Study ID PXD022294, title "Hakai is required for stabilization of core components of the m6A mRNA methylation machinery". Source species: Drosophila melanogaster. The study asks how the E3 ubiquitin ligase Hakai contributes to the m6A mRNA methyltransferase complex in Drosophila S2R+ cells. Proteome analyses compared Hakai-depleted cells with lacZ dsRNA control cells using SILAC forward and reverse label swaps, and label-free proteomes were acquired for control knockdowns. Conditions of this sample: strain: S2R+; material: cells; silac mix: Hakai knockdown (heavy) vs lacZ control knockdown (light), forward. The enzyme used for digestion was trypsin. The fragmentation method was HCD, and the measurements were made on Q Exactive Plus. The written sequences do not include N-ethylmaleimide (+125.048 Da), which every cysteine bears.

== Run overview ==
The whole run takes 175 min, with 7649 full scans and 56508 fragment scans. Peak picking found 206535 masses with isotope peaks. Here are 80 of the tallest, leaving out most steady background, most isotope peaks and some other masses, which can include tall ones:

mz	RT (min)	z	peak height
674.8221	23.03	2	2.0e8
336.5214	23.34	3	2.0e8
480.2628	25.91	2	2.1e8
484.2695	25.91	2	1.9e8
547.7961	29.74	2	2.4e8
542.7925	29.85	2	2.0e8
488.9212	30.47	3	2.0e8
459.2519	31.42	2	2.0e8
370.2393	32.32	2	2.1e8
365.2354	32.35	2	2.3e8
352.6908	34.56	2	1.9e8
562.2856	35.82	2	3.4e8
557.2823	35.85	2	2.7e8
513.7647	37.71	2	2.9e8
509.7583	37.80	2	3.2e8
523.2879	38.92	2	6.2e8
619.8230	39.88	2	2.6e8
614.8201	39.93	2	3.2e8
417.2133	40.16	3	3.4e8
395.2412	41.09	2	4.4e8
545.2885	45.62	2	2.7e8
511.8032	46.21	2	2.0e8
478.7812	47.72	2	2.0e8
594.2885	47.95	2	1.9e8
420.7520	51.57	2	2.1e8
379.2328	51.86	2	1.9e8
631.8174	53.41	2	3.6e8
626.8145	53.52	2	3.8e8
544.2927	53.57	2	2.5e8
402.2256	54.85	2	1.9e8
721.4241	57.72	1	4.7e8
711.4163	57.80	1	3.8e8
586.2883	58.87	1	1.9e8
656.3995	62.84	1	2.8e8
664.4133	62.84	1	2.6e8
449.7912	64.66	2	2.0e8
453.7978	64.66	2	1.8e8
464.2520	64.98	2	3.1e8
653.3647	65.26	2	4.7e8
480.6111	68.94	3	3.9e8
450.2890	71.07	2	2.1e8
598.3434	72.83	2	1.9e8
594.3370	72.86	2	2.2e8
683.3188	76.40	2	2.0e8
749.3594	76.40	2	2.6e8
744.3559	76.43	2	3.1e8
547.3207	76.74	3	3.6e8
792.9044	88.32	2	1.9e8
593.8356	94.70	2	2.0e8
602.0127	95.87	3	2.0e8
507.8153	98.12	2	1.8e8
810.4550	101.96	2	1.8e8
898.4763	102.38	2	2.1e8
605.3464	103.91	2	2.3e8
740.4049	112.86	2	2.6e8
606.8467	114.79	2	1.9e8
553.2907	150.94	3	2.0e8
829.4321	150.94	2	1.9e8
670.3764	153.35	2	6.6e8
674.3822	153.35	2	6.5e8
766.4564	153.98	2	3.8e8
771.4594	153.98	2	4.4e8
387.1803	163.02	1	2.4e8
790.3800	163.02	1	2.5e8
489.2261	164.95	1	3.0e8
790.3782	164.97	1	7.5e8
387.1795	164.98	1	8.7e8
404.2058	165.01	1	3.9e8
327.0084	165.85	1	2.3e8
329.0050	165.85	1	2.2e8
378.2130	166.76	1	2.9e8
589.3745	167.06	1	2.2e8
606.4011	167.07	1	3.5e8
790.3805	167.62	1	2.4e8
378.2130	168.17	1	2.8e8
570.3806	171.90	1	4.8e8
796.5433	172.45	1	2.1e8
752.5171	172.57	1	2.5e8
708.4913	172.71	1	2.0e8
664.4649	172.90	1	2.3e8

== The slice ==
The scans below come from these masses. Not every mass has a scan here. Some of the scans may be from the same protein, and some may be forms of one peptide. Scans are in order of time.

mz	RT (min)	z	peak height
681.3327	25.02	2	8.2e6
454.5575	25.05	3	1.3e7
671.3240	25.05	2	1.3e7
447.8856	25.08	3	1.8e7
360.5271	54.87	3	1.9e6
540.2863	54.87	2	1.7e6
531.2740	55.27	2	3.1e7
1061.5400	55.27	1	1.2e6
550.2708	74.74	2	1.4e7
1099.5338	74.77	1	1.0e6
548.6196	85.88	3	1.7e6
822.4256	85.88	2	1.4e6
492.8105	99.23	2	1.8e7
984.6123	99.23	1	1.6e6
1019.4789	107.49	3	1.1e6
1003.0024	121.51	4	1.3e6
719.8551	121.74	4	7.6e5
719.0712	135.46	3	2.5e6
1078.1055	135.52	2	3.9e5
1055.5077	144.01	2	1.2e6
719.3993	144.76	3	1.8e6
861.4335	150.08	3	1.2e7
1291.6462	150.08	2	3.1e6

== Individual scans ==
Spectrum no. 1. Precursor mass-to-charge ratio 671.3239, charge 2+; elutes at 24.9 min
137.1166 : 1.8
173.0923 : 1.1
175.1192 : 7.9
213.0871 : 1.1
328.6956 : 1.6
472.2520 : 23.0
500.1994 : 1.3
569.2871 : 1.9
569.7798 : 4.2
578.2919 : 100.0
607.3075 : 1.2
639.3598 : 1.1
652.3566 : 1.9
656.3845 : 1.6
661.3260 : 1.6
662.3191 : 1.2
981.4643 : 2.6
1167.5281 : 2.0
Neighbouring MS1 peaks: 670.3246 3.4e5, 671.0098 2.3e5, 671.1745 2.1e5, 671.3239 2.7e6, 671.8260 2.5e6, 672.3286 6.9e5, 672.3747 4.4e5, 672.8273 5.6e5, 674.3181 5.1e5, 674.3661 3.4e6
Fragment annotation: 578.29 (y10(2+)) | 472.25 (y8(2+)) | 175.12 (y1) | 569.78 (y10-NH3(2+)) | 1167.53 (b11) | 569.29 (y10-H2O(2+)) | 656.38 (y5) | 500.20 (b5) | 662.32 (precursor-H2O(2+)) | 639.36 (y5-NH3) | 213.09 (int(DP))
Shortlist:
  ADPDTGEPIRDR [very likely]

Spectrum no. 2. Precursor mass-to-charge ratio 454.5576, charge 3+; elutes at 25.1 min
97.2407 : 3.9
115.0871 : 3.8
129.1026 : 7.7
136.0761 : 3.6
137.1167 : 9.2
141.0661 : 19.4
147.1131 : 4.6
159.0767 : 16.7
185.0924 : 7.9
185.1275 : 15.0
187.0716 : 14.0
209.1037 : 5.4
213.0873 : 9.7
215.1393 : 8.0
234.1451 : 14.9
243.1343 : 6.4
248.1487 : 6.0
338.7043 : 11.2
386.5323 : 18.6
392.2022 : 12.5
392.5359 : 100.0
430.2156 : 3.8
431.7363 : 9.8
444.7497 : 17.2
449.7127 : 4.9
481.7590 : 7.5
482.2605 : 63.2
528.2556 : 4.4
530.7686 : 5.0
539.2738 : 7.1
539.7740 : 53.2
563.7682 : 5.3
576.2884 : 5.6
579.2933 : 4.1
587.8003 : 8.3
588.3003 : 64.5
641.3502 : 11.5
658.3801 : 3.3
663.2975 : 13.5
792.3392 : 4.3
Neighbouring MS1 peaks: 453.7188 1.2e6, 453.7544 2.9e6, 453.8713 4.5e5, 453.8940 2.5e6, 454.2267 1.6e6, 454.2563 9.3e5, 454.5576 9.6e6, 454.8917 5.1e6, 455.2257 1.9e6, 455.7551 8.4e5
Fragment annotation: 392.54 (y10(3+)) | 588.30 (y10(2+)) | 482.26 (y8(2+)) | 539.77 (y9(2+)) | 159.08 (a2) | 185.13 (y1) | 187.07 (b2) | 338.70 (y5(2+)) | 431.74 (y7(2+)) | 213.09 (int(DP)) | 185.09 (int(DP-CO)) | 530.77 (y9-H2O(2+)) | 579.29 (y10-H2O(2+))
Shortlist:
  ADPDTGEPIR[Label:13C(6)15N(4)]DR[Label:13C(6)15N(4)] [near certain]

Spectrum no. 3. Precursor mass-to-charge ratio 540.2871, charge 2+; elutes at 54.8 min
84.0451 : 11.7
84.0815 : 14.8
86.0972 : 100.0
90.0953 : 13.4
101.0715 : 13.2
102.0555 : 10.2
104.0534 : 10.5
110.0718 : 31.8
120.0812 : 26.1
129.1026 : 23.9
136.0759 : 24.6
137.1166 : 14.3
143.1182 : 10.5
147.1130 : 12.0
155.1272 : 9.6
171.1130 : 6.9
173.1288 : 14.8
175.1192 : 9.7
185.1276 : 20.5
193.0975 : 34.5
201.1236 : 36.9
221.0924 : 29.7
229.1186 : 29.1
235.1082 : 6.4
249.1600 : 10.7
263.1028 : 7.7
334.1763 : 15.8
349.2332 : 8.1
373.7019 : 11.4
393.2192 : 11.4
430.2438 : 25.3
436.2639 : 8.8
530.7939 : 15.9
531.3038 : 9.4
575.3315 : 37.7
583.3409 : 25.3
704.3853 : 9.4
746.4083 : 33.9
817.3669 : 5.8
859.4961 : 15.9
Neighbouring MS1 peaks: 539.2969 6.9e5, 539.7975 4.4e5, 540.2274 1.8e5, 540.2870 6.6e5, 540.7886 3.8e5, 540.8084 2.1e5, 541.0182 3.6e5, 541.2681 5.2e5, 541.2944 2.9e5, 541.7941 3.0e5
Fragment annotation: 86.10 (immonium L/I) | 193.10 (a2) | 221.09 (b2) | 120.08 (immonium F) | 430.24 (y6(2+)) | 136.08 (immonium Y) | 185.13 (y1) | 334.18 (b3) | 373.70 (y5(2+)) | 436.26 (y3)
Shortlist:
  GYLYFK[Label:13C(6)15N(2)]DR[Label:13C(6)15N(4)] [near certain]

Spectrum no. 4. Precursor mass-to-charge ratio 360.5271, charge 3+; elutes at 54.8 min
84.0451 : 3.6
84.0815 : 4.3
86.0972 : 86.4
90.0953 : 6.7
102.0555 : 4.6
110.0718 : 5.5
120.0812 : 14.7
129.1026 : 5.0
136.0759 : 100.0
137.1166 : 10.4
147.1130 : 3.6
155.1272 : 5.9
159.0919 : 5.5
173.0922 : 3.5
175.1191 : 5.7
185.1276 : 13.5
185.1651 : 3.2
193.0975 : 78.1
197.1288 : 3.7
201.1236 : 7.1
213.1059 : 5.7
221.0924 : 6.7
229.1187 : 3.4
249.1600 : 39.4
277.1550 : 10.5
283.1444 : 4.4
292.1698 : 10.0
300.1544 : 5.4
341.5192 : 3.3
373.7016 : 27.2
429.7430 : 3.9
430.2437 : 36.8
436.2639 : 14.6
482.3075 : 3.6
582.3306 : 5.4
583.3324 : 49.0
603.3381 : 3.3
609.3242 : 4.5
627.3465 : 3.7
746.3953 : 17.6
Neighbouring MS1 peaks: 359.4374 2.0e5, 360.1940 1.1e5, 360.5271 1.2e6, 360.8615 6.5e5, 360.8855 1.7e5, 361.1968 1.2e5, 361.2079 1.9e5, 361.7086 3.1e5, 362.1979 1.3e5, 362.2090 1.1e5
The same neutral mass as scan 3, in a different charge state and at about the same time. The peaks in common include that scan's b2, y1, y3, y5(2+) and y6(2+).
Fragment annotation: 136.08 (immonium Y) | 86.10 (immonium L/I) | 193.10 (a2) | 583.33 (y4) | 249.16 (int(YL-CO)) | 430.24 (y6(2+)) | 373.70 (y5(2+)) | 746.40 (y5) | 120.08 (immonium F) | 436.26 (y3) | 185.13 (y1) | 277.16 (int(YL)) | 292.17 (y4(2+)) | 221.09 (b2) | 300.15 (y2) | 341.52 (y7(3+))
Shortlist:
  GYLYFK[Label:13C(6)15N(2)]DR[Label:13C(6)15N(4)] [near certain]

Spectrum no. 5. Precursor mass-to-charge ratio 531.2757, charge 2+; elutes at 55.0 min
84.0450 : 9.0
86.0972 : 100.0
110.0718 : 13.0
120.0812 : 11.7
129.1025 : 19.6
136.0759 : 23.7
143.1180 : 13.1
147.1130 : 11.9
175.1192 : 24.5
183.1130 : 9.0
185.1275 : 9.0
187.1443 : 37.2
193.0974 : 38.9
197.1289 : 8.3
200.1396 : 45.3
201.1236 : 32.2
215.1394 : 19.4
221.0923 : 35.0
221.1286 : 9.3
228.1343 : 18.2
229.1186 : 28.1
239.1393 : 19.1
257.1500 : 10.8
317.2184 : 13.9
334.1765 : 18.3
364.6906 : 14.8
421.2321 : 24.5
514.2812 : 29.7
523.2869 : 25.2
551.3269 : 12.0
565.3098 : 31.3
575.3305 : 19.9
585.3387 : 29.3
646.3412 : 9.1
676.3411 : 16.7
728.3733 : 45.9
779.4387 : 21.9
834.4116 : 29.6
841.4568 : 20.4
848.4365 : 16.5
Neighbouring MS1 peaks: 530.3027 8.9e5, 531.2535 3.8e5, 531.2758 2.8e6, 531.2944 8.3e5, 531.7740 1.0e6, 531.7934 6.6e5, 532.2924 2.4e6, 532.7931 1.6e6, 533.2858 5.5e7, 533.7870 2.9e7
Against scan 4, the neutral mass is about 18.02 Da lighter. Recurring here: scan 4's b2. Shifted by that mass, divided by the ion's charge: scan 4's y4 to 565.31, y5 to 728.37, y5(2+) to 364.69, y6(2+) to 421.23.
Fragment annotation: 86.10 (immonium L/I) | 728.37 (y5) | 193.10 (a2) | 221.09 (b2) | 565.31 (y4) | 421.23 (y6(2+)) | 175.12 (y1) | 136.08 (immonium Y) | 841.46 (y6) | 334.18 (b3) | 364.69 (y5(2+)) | 120.08 (immonium F)
Shortlist:
  GYLYFKDR [very likely]

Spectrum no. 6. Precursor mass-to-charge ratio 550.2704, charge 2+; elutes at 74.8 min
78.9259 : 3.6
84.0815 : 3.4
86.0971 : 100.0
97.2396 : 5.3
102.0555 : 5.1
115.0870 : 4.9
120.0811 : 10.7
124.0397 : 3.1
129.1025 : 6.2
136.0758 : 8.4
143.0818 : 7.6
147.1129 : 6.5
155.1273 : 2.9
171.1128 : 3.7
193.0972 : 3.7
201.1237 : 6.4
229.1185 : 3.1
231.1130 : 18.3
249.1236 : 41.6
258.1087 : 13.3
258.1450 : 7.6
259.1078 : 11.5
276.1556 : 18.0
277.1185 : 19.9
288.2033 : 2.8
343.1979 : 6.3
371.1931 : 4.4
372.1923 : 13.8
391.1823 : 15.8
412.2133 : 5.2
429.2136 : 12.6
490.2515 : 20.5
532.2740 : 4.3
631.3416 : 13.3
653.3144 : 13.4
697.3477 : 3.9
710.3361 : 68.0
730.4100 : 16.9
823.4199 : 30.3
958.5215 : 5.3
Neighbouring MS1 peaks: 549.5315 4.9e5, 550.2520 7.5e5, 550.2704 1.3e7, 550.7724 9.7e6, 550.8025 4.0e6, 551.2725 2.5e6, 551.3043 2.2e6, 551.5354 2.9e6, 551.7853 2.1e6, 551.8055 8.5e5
Fragment annotation: 86.10 (immonium L/I) | 710.34 (y6) | 249.12 (a2) | 823.42 (y7) | 490.25 (y4) | 277.12 (b2) | 276.16 (y2) | 391.18 (y3) | 372.19 (b3-H2O) | 653.31 (y5) | 429.21 (b4-H2O) | 259.11 (b2-H2O) | 120.08 (immonium F) | 136.08 (immonium Y) | 258.15 (y2-H2O) | 147.11 (y1) | 129.10 (y1-H2O) | 412.21 (y7(2+)) | 102.06 (a1) | 171.11 (int(LG)) | 84.08 (immonium K-NH3)
Shortlist:
  EFLGYVDEK [near certain]

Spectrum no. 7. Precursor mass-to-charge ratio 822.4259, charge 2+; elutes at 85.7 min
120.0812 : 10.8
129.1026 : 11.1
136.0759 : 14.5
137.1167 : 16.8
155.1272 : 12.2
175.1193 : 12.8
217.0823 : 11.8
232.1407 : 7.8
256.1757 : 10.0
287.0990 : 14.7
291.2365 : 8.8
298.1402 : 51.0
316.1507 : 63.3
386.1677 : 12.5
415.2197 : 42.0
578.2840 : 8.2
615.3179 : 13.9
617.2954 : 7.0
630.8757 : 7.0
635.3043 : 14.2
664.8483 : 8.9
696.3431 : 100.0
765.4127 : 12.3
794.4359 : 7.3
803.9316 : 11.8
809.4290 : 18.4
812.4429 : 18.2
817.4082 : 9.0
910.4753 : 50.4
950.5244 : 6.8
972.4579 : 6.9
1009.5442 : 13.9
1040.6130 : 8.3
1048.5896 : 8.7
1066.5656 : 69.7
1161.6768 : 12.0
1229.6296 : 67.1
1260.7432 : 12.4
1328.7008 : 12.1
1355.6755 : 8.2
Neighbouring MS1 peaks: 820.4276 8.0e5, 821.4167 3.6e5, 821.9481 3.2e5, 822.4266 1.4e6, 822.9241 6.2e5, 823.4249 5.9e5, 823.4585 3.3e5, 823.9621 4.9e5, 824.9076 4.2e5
Fragment annotation: 696.34 (y6) | 1066.57 (y10) | 1229.63 (y11) | 316.15 (b3) | 298.14 (b3-H2O) | 910.48 (y8) | 415.22 (b4) | 809.43 (y7) | 136.08 (immonium Y) | 635.30 (b6) | 615.32 (y11(2+)) | 1009.54 (y9) | 175.12 (y1) | 1328.70 (y12) | 217.08 (b2) | 817.41 (b8-H2O) | 664.85 (y12(2+)) | 578.28 (b5) | 232.14 (y2) | 617.30 (b6-H2O)
Shortlist:
  DTVVYGVTIPHTEGR [near certain]

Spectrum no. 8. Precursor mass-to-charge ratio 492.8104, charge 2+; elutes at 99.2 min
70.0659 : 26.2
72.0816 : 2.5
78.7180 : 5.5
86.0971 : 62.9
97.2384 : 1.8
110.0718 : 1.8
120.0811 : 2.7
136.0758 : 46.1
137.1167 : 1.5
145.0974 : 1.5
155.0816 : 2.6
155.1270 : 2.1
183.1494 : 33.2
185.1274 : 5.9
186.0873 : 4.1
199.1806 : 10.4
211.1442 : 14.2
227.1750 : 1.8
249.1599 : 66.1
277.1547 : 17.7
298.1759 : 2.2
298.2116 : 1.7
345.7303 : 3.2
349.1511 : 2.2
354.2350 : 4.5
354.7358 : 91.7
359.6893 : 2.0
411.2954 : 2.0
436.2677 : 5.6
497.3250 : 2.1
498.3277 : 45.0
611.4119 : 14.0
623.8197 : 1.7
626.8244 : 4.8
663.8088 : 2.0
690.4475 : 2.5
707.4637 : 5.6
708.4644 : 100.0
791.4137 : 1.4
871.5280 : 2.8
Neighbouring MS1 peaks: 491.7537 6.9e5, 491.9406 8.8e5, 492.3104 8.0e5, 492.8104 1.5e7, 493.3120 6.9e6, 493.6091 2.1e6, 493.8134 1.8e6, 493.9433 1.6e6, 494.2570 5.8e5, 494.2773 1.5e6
Fragment annotation: 708.46 (y6) | 354.74 (y6(2+)) | 249.16 (a2) | 86.10 (immonium L/I) | 136.08 (immonium Y) | 498.33 (y4) | 183.15 (int(PI-CO)) | 70.07 (immonium P) | 277.15 (b2) | 211.14 (int(PI)) | 611.41 (y5) | 199.18 (int(II-CO)) | 185.13 (y1) | 436.27 (y7(2+)) | 345.73 (y6-H2O(2+)) | 871.53 (y7) | 690.45 (y6-H2O) | 298.18 (int(PIS)) | 411.30 (y3) | 227.18 (int(II)) | 298.21 (y2)
Shortlist:
  IYPISIIR[Label:13C(6)15N(4)] [near certain]

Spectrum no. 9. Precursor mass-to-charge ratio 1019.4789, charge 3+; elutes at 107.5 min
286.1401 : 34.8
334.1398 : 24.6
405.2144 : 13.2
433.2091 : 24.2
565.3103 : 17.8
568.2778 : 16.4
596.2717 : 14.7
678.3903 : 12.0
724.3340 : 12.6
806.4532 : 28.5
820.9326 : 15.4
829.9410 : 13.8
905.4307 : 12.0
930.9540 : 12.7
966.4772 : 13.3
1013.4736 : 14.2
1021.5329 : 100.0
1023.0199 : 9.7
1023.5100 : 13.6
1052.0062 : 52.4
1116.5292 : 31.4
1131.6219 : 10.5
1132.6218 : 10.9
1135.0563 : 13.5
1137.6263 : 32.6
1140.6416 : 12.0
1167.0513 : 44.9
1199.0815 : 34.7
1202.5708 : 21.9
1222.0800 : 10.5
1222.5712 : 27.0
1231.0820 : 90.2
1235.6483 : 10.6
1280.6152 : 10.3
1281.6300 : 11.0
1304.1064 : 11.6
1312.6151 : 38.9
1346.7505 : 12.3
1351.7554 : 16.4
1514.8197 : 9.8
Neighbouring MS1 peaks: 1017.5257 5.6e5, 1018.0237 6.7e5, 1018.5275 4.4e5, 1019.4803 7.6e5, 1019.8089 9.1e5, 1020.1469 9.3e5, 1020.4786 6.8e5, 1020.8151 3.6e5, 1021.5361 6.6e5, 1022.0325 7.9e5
Fragment annotation: 1231.08 (y24(2+)) | 1052.01 (y20(2+)) | 1167.05 (y22(2+)) | 1312.62 (y25(2+)) | 286.14 (b3) | 1199.08 (y24-CH4SO(2+)) | 1116.53 (y21(2+)) | 806.45 (y8) | 1222.57 (y24-NH3(2+)) | 334.14 (int(GEF)) | 433.21 (b4) | 1202.57 (y23(2+)) | 565.31 (y5) | 568.28 (a5) | 596.27 (b5) | 1013.47 (precursor-H2O(3+)) | 1135.06 (y22-CH4SO(2+)) | 966.48 (y18(2+)) | 405.21 (a4) | 930.95 (y17(2+)) | 724.33 (b7) | 678.39 (y6) | 1304.11 (y25-NH3(2+)) | 1235.65 (y12) | 1222.08 (y24-H2O(2+)) | 1280.62 (y25-CH4SO(2+))
Shortlist:
  VGEFYGATEGNANIM[Oxidation]NHDNTVGAIGFVSR [near certain]

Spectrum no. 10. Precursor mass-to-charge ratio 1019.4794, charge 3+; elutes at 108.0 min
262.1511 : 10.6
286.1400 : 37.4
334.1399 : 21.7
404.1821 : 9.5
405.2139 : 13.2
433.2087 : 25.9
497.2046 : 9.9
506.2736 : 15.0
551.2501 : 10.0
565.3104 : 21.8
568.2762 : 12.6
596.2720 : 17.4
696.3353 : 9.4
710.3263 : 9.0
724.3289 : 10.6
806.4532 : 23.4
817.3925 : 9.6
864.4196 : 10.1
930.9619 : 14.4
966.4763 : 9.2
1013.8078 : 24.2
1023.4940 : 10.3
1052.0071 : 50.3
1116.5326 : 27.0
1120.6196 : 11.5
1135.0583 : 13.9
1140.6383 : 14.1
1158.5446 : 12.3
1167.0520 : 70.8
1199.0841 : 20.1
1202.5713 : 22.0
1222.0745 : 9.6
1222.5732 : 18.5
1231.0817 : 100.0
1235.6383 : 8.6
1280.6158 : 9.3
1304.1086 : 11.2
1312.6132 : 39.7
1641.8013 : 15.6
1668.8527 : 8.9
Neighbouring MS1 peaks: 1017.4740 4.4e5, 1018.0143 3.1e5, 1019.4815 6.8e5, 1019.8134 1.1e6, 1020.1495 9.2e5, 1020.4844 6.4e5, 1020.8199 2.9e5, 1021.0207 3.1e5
The same precursor as scan 9. Shared peaks include that scan's y17(2+), y18(2+), y20(2+), y21(2+), y22(2+), y23(2+), y24(2+) and y25(2+).
Fragment annotation: 1231.08 (y24(2+)) | 1167.05 (y22(2+)) | 1052.01 (y20(2+)) | 1312.61 (y25(2+)) | 286.14 (b3) | 1116.53 (y21(2+)) | 433.21 (b4) | 1013.81 (precursor-NH3(3+)) | 806.45 (y8) | 1202.57 (y23(2+)) | 565.31 (y5) | 334.14 (int(GEF)) | 1199.08 (y24-CH4SO(2+)) | 1222.57 (y24-NH3(2+)) | 596.27 (b5) | 930.96 (y17(2+)) | 1135.06 (y22-CH4SO(2+)) | 405.21 (a4) | 568.28 (a5) | 1158.54 (y22-NH3(2+)) | 1120.62 (y11) | 1304.11 (y25-NH3(2+)) | 724.33 (b7) | 262.15 (y2) | 1023.49 (y19(2+)) | 497.20 (int(GEFY)) | 1222.07 (y24-H2O(2+)) | 817.39 (y15(2+)) | 696.34 (a7) | 1280.62 (y25-CH4SO(2+)) | 966.48 (y18(2+)) | 1235.64 (y12)
Shortlist:
  VGEFYGATEGNANIM[Oxidation]NHDNTVGAIGFVSR [near certain]

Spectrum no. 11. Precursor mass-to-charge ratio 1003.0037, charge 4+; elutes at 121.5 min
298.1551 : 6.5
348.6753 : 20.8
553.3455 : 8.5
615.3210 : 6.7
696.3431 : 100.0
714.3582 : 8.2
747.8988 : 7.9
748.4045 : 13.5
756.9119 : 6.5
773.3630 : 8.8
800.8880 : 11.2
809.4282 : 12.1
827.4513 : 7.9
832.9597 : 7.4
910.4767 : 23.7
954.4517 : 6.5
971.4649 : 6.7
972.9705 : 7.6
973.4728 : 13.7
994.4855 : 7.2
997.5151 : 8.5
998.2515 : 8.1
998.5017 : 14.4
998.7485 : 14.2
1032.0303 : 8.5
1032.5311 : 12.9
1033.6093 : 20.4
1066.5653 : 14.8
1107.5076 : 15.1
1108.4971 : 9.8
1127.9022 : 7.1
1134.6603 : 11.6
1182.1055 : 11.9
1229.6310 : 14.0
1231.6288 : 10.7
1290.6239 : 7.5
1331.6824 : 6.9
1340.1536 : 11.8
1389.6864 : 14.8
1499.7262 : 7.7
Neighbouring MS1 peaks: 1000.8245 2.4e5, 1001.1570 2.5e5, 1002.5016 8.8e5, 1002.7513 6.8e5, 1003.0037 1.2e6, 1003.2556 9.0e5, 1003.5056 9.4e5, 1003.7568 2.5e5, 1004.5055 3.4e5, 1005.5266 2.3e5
Fragment annotation: 696.34 (y6) | 910.48 (y8) | 348.68 (y6(2+)) | 1066.57 (y10) | 1389.69 (b26(2+)) | 998.50 (precursor-NH3(4+) M+1) | 998.75 (precursor-NH3(4+) M+2) | 1229.63 (y11) | 973.47 (b18(2+) M+1) | 1032.53 (y19(2+) M+1) | 809.43 (y7) | 1182.11 (y22(2+)) | 1340.15 (b25(2+)) | 1231.63 (y23(2+)) | 773.36 (b14(2+)) | 1032.03 (y19(2+)) | 714.36 (b6) | 998.25 (precursor-NH3(4+)) | 1499.73 (b28(2+)) | 972.97 (b18(2+)) | 1290.62 (b24(2+)) | 615.32 (y11(2+)) | 971.46 (b9-H2O) | 298.16 (b2-NH3)
Shortlist:
  WKGENVSTSEVEAQVSNVAGYKDTVVYGVTIPHTEGR picked at isotope +2 [very likely]

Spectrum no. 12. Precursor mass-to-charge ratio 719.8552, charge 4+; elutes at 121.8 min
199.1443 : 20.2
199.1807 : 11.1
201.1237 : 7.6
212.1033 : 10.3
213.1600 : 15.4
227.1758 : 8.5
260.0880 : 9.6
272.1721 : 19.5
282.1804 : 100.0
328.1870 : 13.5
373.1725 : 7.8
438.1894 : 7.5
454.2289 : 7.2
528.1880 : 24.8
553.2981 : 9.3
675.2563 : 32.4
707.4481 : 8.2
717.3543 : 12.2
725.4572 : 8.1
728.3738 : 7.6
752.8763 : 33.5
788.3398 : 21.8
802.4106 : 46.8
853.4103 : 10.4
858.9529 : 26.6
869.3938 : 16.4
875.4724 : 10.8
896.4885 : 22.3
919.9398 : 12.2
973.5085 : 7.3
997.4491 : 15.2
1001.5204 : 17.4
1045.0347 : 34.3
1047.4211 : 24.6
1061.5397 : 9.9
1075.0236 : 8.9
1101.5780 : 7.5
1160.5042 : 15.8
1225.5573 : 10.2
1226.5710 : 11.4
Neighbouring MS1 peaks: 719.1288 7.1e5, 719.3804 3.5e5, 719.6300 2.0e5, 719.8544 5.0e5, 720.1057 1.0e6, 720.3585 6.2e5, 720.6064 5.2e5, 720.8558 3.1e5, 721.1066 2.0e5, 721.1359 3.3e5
Fragment annotation: 802.41 (y13(2+)) | 1045.03 (y18(2+)) | 752.88 (y12(2+)) | 675.26 (b6) | 858.95 (y14(2+)) | 528.19 (b5) | 1047.42 (b10) | 788.34 (b7) | 1001.52 (y17(2+)) | 1160.50 (b11) | 213.16 (int(LV)) | 717.35 (y11(2+)) | 199.18 (int(LL-CO)) | 1061.54 (y8) | 260.09 (int(SGD)) | 1075.02 (b20(2+)) | 227.18 (int(LL)) | 373.17 (int(DEK)) | 201.12 (int(IS)) | 728.37 (y5) | 438.19 (b8(2+)) | 1101.58 (y19(2+))
Shortlist:
  HGDM[Oxidation]AFISGDLLVADEKGYLYFKDR [very likely]

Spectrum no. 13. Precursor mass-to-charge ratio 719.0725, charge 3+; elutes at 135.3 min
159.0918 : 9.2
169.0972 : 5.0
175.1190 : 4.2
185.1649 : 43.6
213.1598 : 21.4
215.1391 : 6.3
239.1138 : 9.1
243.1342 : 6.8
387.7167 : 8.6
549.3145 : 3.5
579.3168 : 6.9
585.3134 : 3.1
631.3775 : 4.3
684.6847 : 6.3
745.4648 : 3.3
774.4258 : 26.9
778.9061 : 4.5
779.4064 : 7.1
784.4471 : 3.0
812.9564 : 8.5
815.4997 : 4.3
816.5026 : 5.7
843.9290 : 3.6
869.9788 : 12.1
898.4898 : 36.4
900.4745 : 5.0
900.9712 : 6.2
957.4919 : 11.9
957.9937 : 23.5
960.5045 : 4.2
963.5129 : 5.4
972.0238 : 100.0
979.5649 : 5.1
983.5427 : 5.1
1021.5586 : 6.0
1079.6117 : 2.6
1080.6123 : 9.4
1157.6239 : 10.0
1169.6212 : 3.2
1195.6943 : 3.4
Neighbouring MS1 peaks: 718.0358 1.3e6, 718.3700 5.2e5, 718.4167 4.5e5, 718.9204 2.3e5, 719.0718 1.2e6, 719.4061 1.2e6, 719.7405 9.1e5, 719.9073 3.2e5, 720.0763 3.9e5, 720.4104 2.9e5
Fragment annotation: 972.02 (y16(2+)) | 185.16 (a2) | 898.49 (y15(2+)) | 774.43 (y6) | 213.16 (b2) | 869.98 (y14(2+)) | 159.09 (immonium W) | 387.72 (y6(2+)) | 812.96 (y13(2+)) | 1021.56 (y17(2+)) | 963.51 (y16-NH3(2+)) | 175.12 (y1) | 960.50 (y7) | 549.31 (y4) | 1195.69 (b11) | 784.45 (y12(2+))
Shortlist:
  LVFGNGLRPQIWPQFVQR [near certain]

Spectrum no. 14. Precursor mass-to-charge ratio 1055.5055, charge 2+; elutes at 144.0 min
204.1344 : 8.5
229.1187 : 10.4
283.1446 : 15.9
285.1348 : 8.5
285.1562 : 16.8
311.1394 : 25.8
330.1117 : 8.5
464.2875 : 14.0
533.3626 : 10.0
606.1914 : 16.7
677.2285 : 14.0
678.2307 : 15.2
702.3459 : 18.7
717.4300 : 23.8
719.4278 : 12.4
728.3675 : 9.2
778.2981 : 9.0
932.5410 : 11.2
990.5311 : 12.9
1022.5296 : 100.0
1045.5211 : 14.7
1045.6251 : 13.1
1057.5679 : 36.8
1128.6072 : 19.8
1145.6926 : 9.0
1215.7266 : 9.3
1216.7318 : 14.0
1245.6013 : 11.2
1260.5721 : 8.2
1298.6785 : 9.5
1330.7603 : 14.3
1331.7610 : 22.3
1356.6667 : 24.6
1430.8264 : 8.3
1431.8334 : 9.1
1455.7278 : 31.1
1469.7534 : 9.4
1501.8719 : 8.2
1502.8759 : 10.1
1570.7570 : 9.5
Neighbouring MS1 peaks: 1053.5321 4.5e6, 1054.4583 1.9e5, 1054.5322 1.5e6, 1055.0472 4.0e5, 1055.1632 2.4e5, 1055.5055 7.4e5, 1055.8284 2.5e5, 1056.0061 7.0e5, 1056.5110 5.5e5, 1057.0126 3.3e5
Fragment annotation: 1057.57 (y10) | 1356.67 (y12) | 717.43 (y7) | 1128.61 (y11) | 285.16 (b3) | 464.29 (y4) | 1469.75 (y13) | 204.13 (y2)
Shortlist:
  NGLCQLCAPNEPGVFIGK [very likely]

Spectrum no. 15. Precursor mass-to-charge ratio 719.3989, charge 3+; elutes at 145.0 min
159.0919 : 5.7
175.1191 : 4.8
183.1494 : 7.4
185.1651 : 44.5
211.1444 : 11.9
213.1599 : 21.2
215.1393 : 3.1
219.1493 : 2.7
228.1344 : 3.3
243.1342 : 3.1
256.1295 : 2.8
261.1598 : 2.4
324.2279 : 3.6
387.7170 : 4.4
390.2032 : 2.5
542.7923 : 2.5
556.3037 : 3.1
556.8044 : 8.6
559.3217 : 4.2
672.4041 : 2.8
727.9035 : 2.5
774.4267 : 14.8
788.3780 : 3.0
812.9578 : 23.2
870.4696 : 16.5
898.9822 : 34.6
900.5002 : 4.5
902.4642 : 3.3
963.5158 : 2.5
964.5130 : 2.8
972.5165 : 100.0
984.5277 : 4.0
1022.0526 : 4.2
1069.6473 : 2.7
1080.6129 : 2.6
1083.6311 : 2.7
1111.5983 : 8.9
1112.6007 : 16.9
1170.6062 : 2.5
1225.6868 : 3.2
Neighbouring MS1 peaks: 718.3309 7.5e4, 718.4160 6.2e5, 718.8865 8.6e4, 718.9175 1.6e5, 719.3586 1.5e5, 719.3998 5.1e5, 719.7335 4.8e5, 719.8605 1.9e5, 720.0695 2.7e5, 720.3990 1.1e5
Against scan 13, this peptide measures about 0.98 Da heavier. The peaks in common include scan 13's b2, y1, y6, y6(2+) and y13(2+). Shifted by that mass, divided by the ion's charge: scan 13's y14(2+) to 870.47, y15(2+) to 898.98, y16(2+) to 972.52, y17(2+) to 1022.05.
Fragment annotation: 972.52 (y16(2+)) | 185.17 (a2) | 898.98 (y15(2+)) | 812.96 (y13(2+)) | 213.16 (b2) | 870.47 (y14(2+)) | 774.43 (y6) | 159.09 (immonium W) | 175.12 (y1) | 387.72 (y6(2+)) | 1022.05 (y17(2+)) | 228.13 (int(VQ)) | 727.90 (y11(2+))
Shortlist:
  LVFGN[Deamidated]GLRPQIWPQFVQR [very likely]

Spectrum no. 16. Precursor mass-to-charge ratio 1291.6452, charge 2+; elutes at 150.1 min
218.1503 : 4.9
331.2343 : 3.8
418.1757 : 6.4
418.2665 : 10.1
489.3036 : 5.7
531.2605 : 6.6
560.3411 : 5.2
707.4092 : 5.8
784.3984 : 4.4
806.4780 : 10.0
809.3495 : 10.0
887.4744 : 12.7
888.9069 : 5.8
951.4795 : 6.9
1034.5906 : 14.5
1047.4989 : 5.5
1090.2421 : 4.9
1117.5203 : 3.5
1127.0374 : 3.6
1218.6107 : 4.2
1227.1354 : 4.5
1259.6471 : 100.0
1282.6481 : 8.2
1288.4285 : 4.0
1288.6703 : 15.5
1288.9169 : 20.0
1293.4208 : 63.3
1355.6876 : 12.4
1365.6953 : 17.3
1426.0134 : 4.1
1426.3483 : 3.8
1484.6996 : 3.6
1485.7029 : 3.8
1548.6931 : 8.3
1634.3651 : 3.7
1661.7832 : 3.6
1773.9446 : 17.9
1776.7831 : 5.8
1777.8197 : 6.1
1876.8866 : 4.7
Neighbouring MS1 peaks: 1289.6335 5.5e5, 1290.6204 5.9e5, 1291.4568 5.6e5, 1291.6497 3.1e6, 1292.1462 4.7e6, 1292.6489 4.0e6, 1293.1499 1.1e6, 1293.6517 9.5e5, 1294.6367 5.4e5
Fragment annotation: 1259.65 (precursor-CH4SO(2+)) | 1773.94 (y16) | 1034.59 (y10) | 887.47 (y16(2+)) | 418.27 (y4) | 809.35 (b8) | 806.48 (y8) | 1548.69 (b14) | 1282.65 (precursor-H2O(2+)) | 531.26 (b6) | 418.18 (b5) | 888.91 (b16(2+)) | 707.41 (y7) | 489.30 (y5) | 1047.50 (b19(2+)) | 560.34 (y6) | 218.15 (y2) | 331.23 (y3) | 1485.70 (b14-CH4SO M+1) | 1484.70 (b14-CH4SO) | 1661.78 (b15) | 1117.52 (b21-H2O(2+))
Shortlist:
  AGM[Oxidation]AAIYDPERELDLDVFAASLAK [near certain]

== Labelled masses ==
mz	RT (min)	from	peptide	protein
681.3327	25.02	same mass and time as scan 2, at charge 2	ADPDTGEPIR[Label:13C(6)15N(4)]DR[Label:13C(6)15N(4)]	Fatp1
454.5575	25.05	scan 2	ADPDTGEPIR[Label:13C(6)15N(4)]DR[Label:13C(6)15N(4)]	Fatp1
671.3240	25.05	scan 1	ADPDTGEPIRDR	Fatp1
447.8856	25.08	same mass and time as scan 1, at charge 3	ADPDTGEPIRDR	Fatp1
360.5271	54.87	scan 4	GYLYFK[Label:13C(6)15N(2)]DR[Label:13C(6)15N(4)]	Fatp1
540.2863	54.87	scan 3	GYLYFK[Label:13C(6)15N(2)]DR[Label:13C(6)15N(4)]	Fatp1
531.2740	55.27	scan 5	GYLYFKDR	Fatp1
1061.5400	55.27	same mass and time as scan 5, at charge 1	GYLYFKDR	Fatp1
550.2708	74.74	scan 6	EFLGYVDEK	Fatp1
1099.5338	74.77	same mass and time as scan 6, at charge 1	EFLGYVDEK	Fatp1
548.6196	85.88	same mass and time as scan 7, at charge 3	DTVVYGVTIPHTEGR	Fatp1
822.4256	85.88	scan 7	DTVVYGVTIPHTEGR	Fatp1
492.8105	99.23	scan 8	IYPISIIR[Label:13C(6)15N(4)]	Fatp1
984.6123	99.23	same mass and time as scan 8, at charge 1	IYPISIIR[Label:13C(6)15N(4)]	Fatp1
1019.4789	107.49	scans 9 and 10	VGEFYGATEGNANIM[Oxidation]NHDNTVGAIGFVSR	Fatp1
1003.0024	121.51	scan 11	WKGENVSTSEVEAQVSNVAGYKDTVVYGVTIPHTEGR picked at isotope +2	Fatp1
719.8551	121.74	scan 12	HGDM[Oxidation]AFISGDLLVADEKGYLYFKDR	Fatp1
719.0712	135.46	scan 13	LVFGNGLRPQIWPQFVQR	Fatp1
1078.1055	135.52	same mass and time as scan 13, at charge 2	LVFGNGLRPQIWPQFVQR	Fatp1
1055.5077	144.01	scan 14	NGLCQLCAPNEPGVFIGK	Fatp1
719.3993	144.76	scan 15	LVFGN[Deamidated]GLRPQIWPQFVQR	Fatp1
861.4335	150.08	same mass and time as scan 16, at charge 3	AGM[Oxidation]AAIYDPERELDLDVFAASLAK	Fatp1
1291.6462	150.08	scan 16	AGM[Oxidation]AAIYDPERELDLDVFAASLAK	Fatp1

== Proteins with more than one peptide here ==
- Scans 1, 2, 3, 4, 5, 6, 7, 8, 9, 10, 11, 12, 13, 14, 15 and 16: 11 peptides of long-chain-fatty-acid--CoA ligase (Fatp1, E1JHE4). These scans cover residues 461-478, 484-512, 517-554, 563-571, 584-608 and 615-675 of its 746 residues.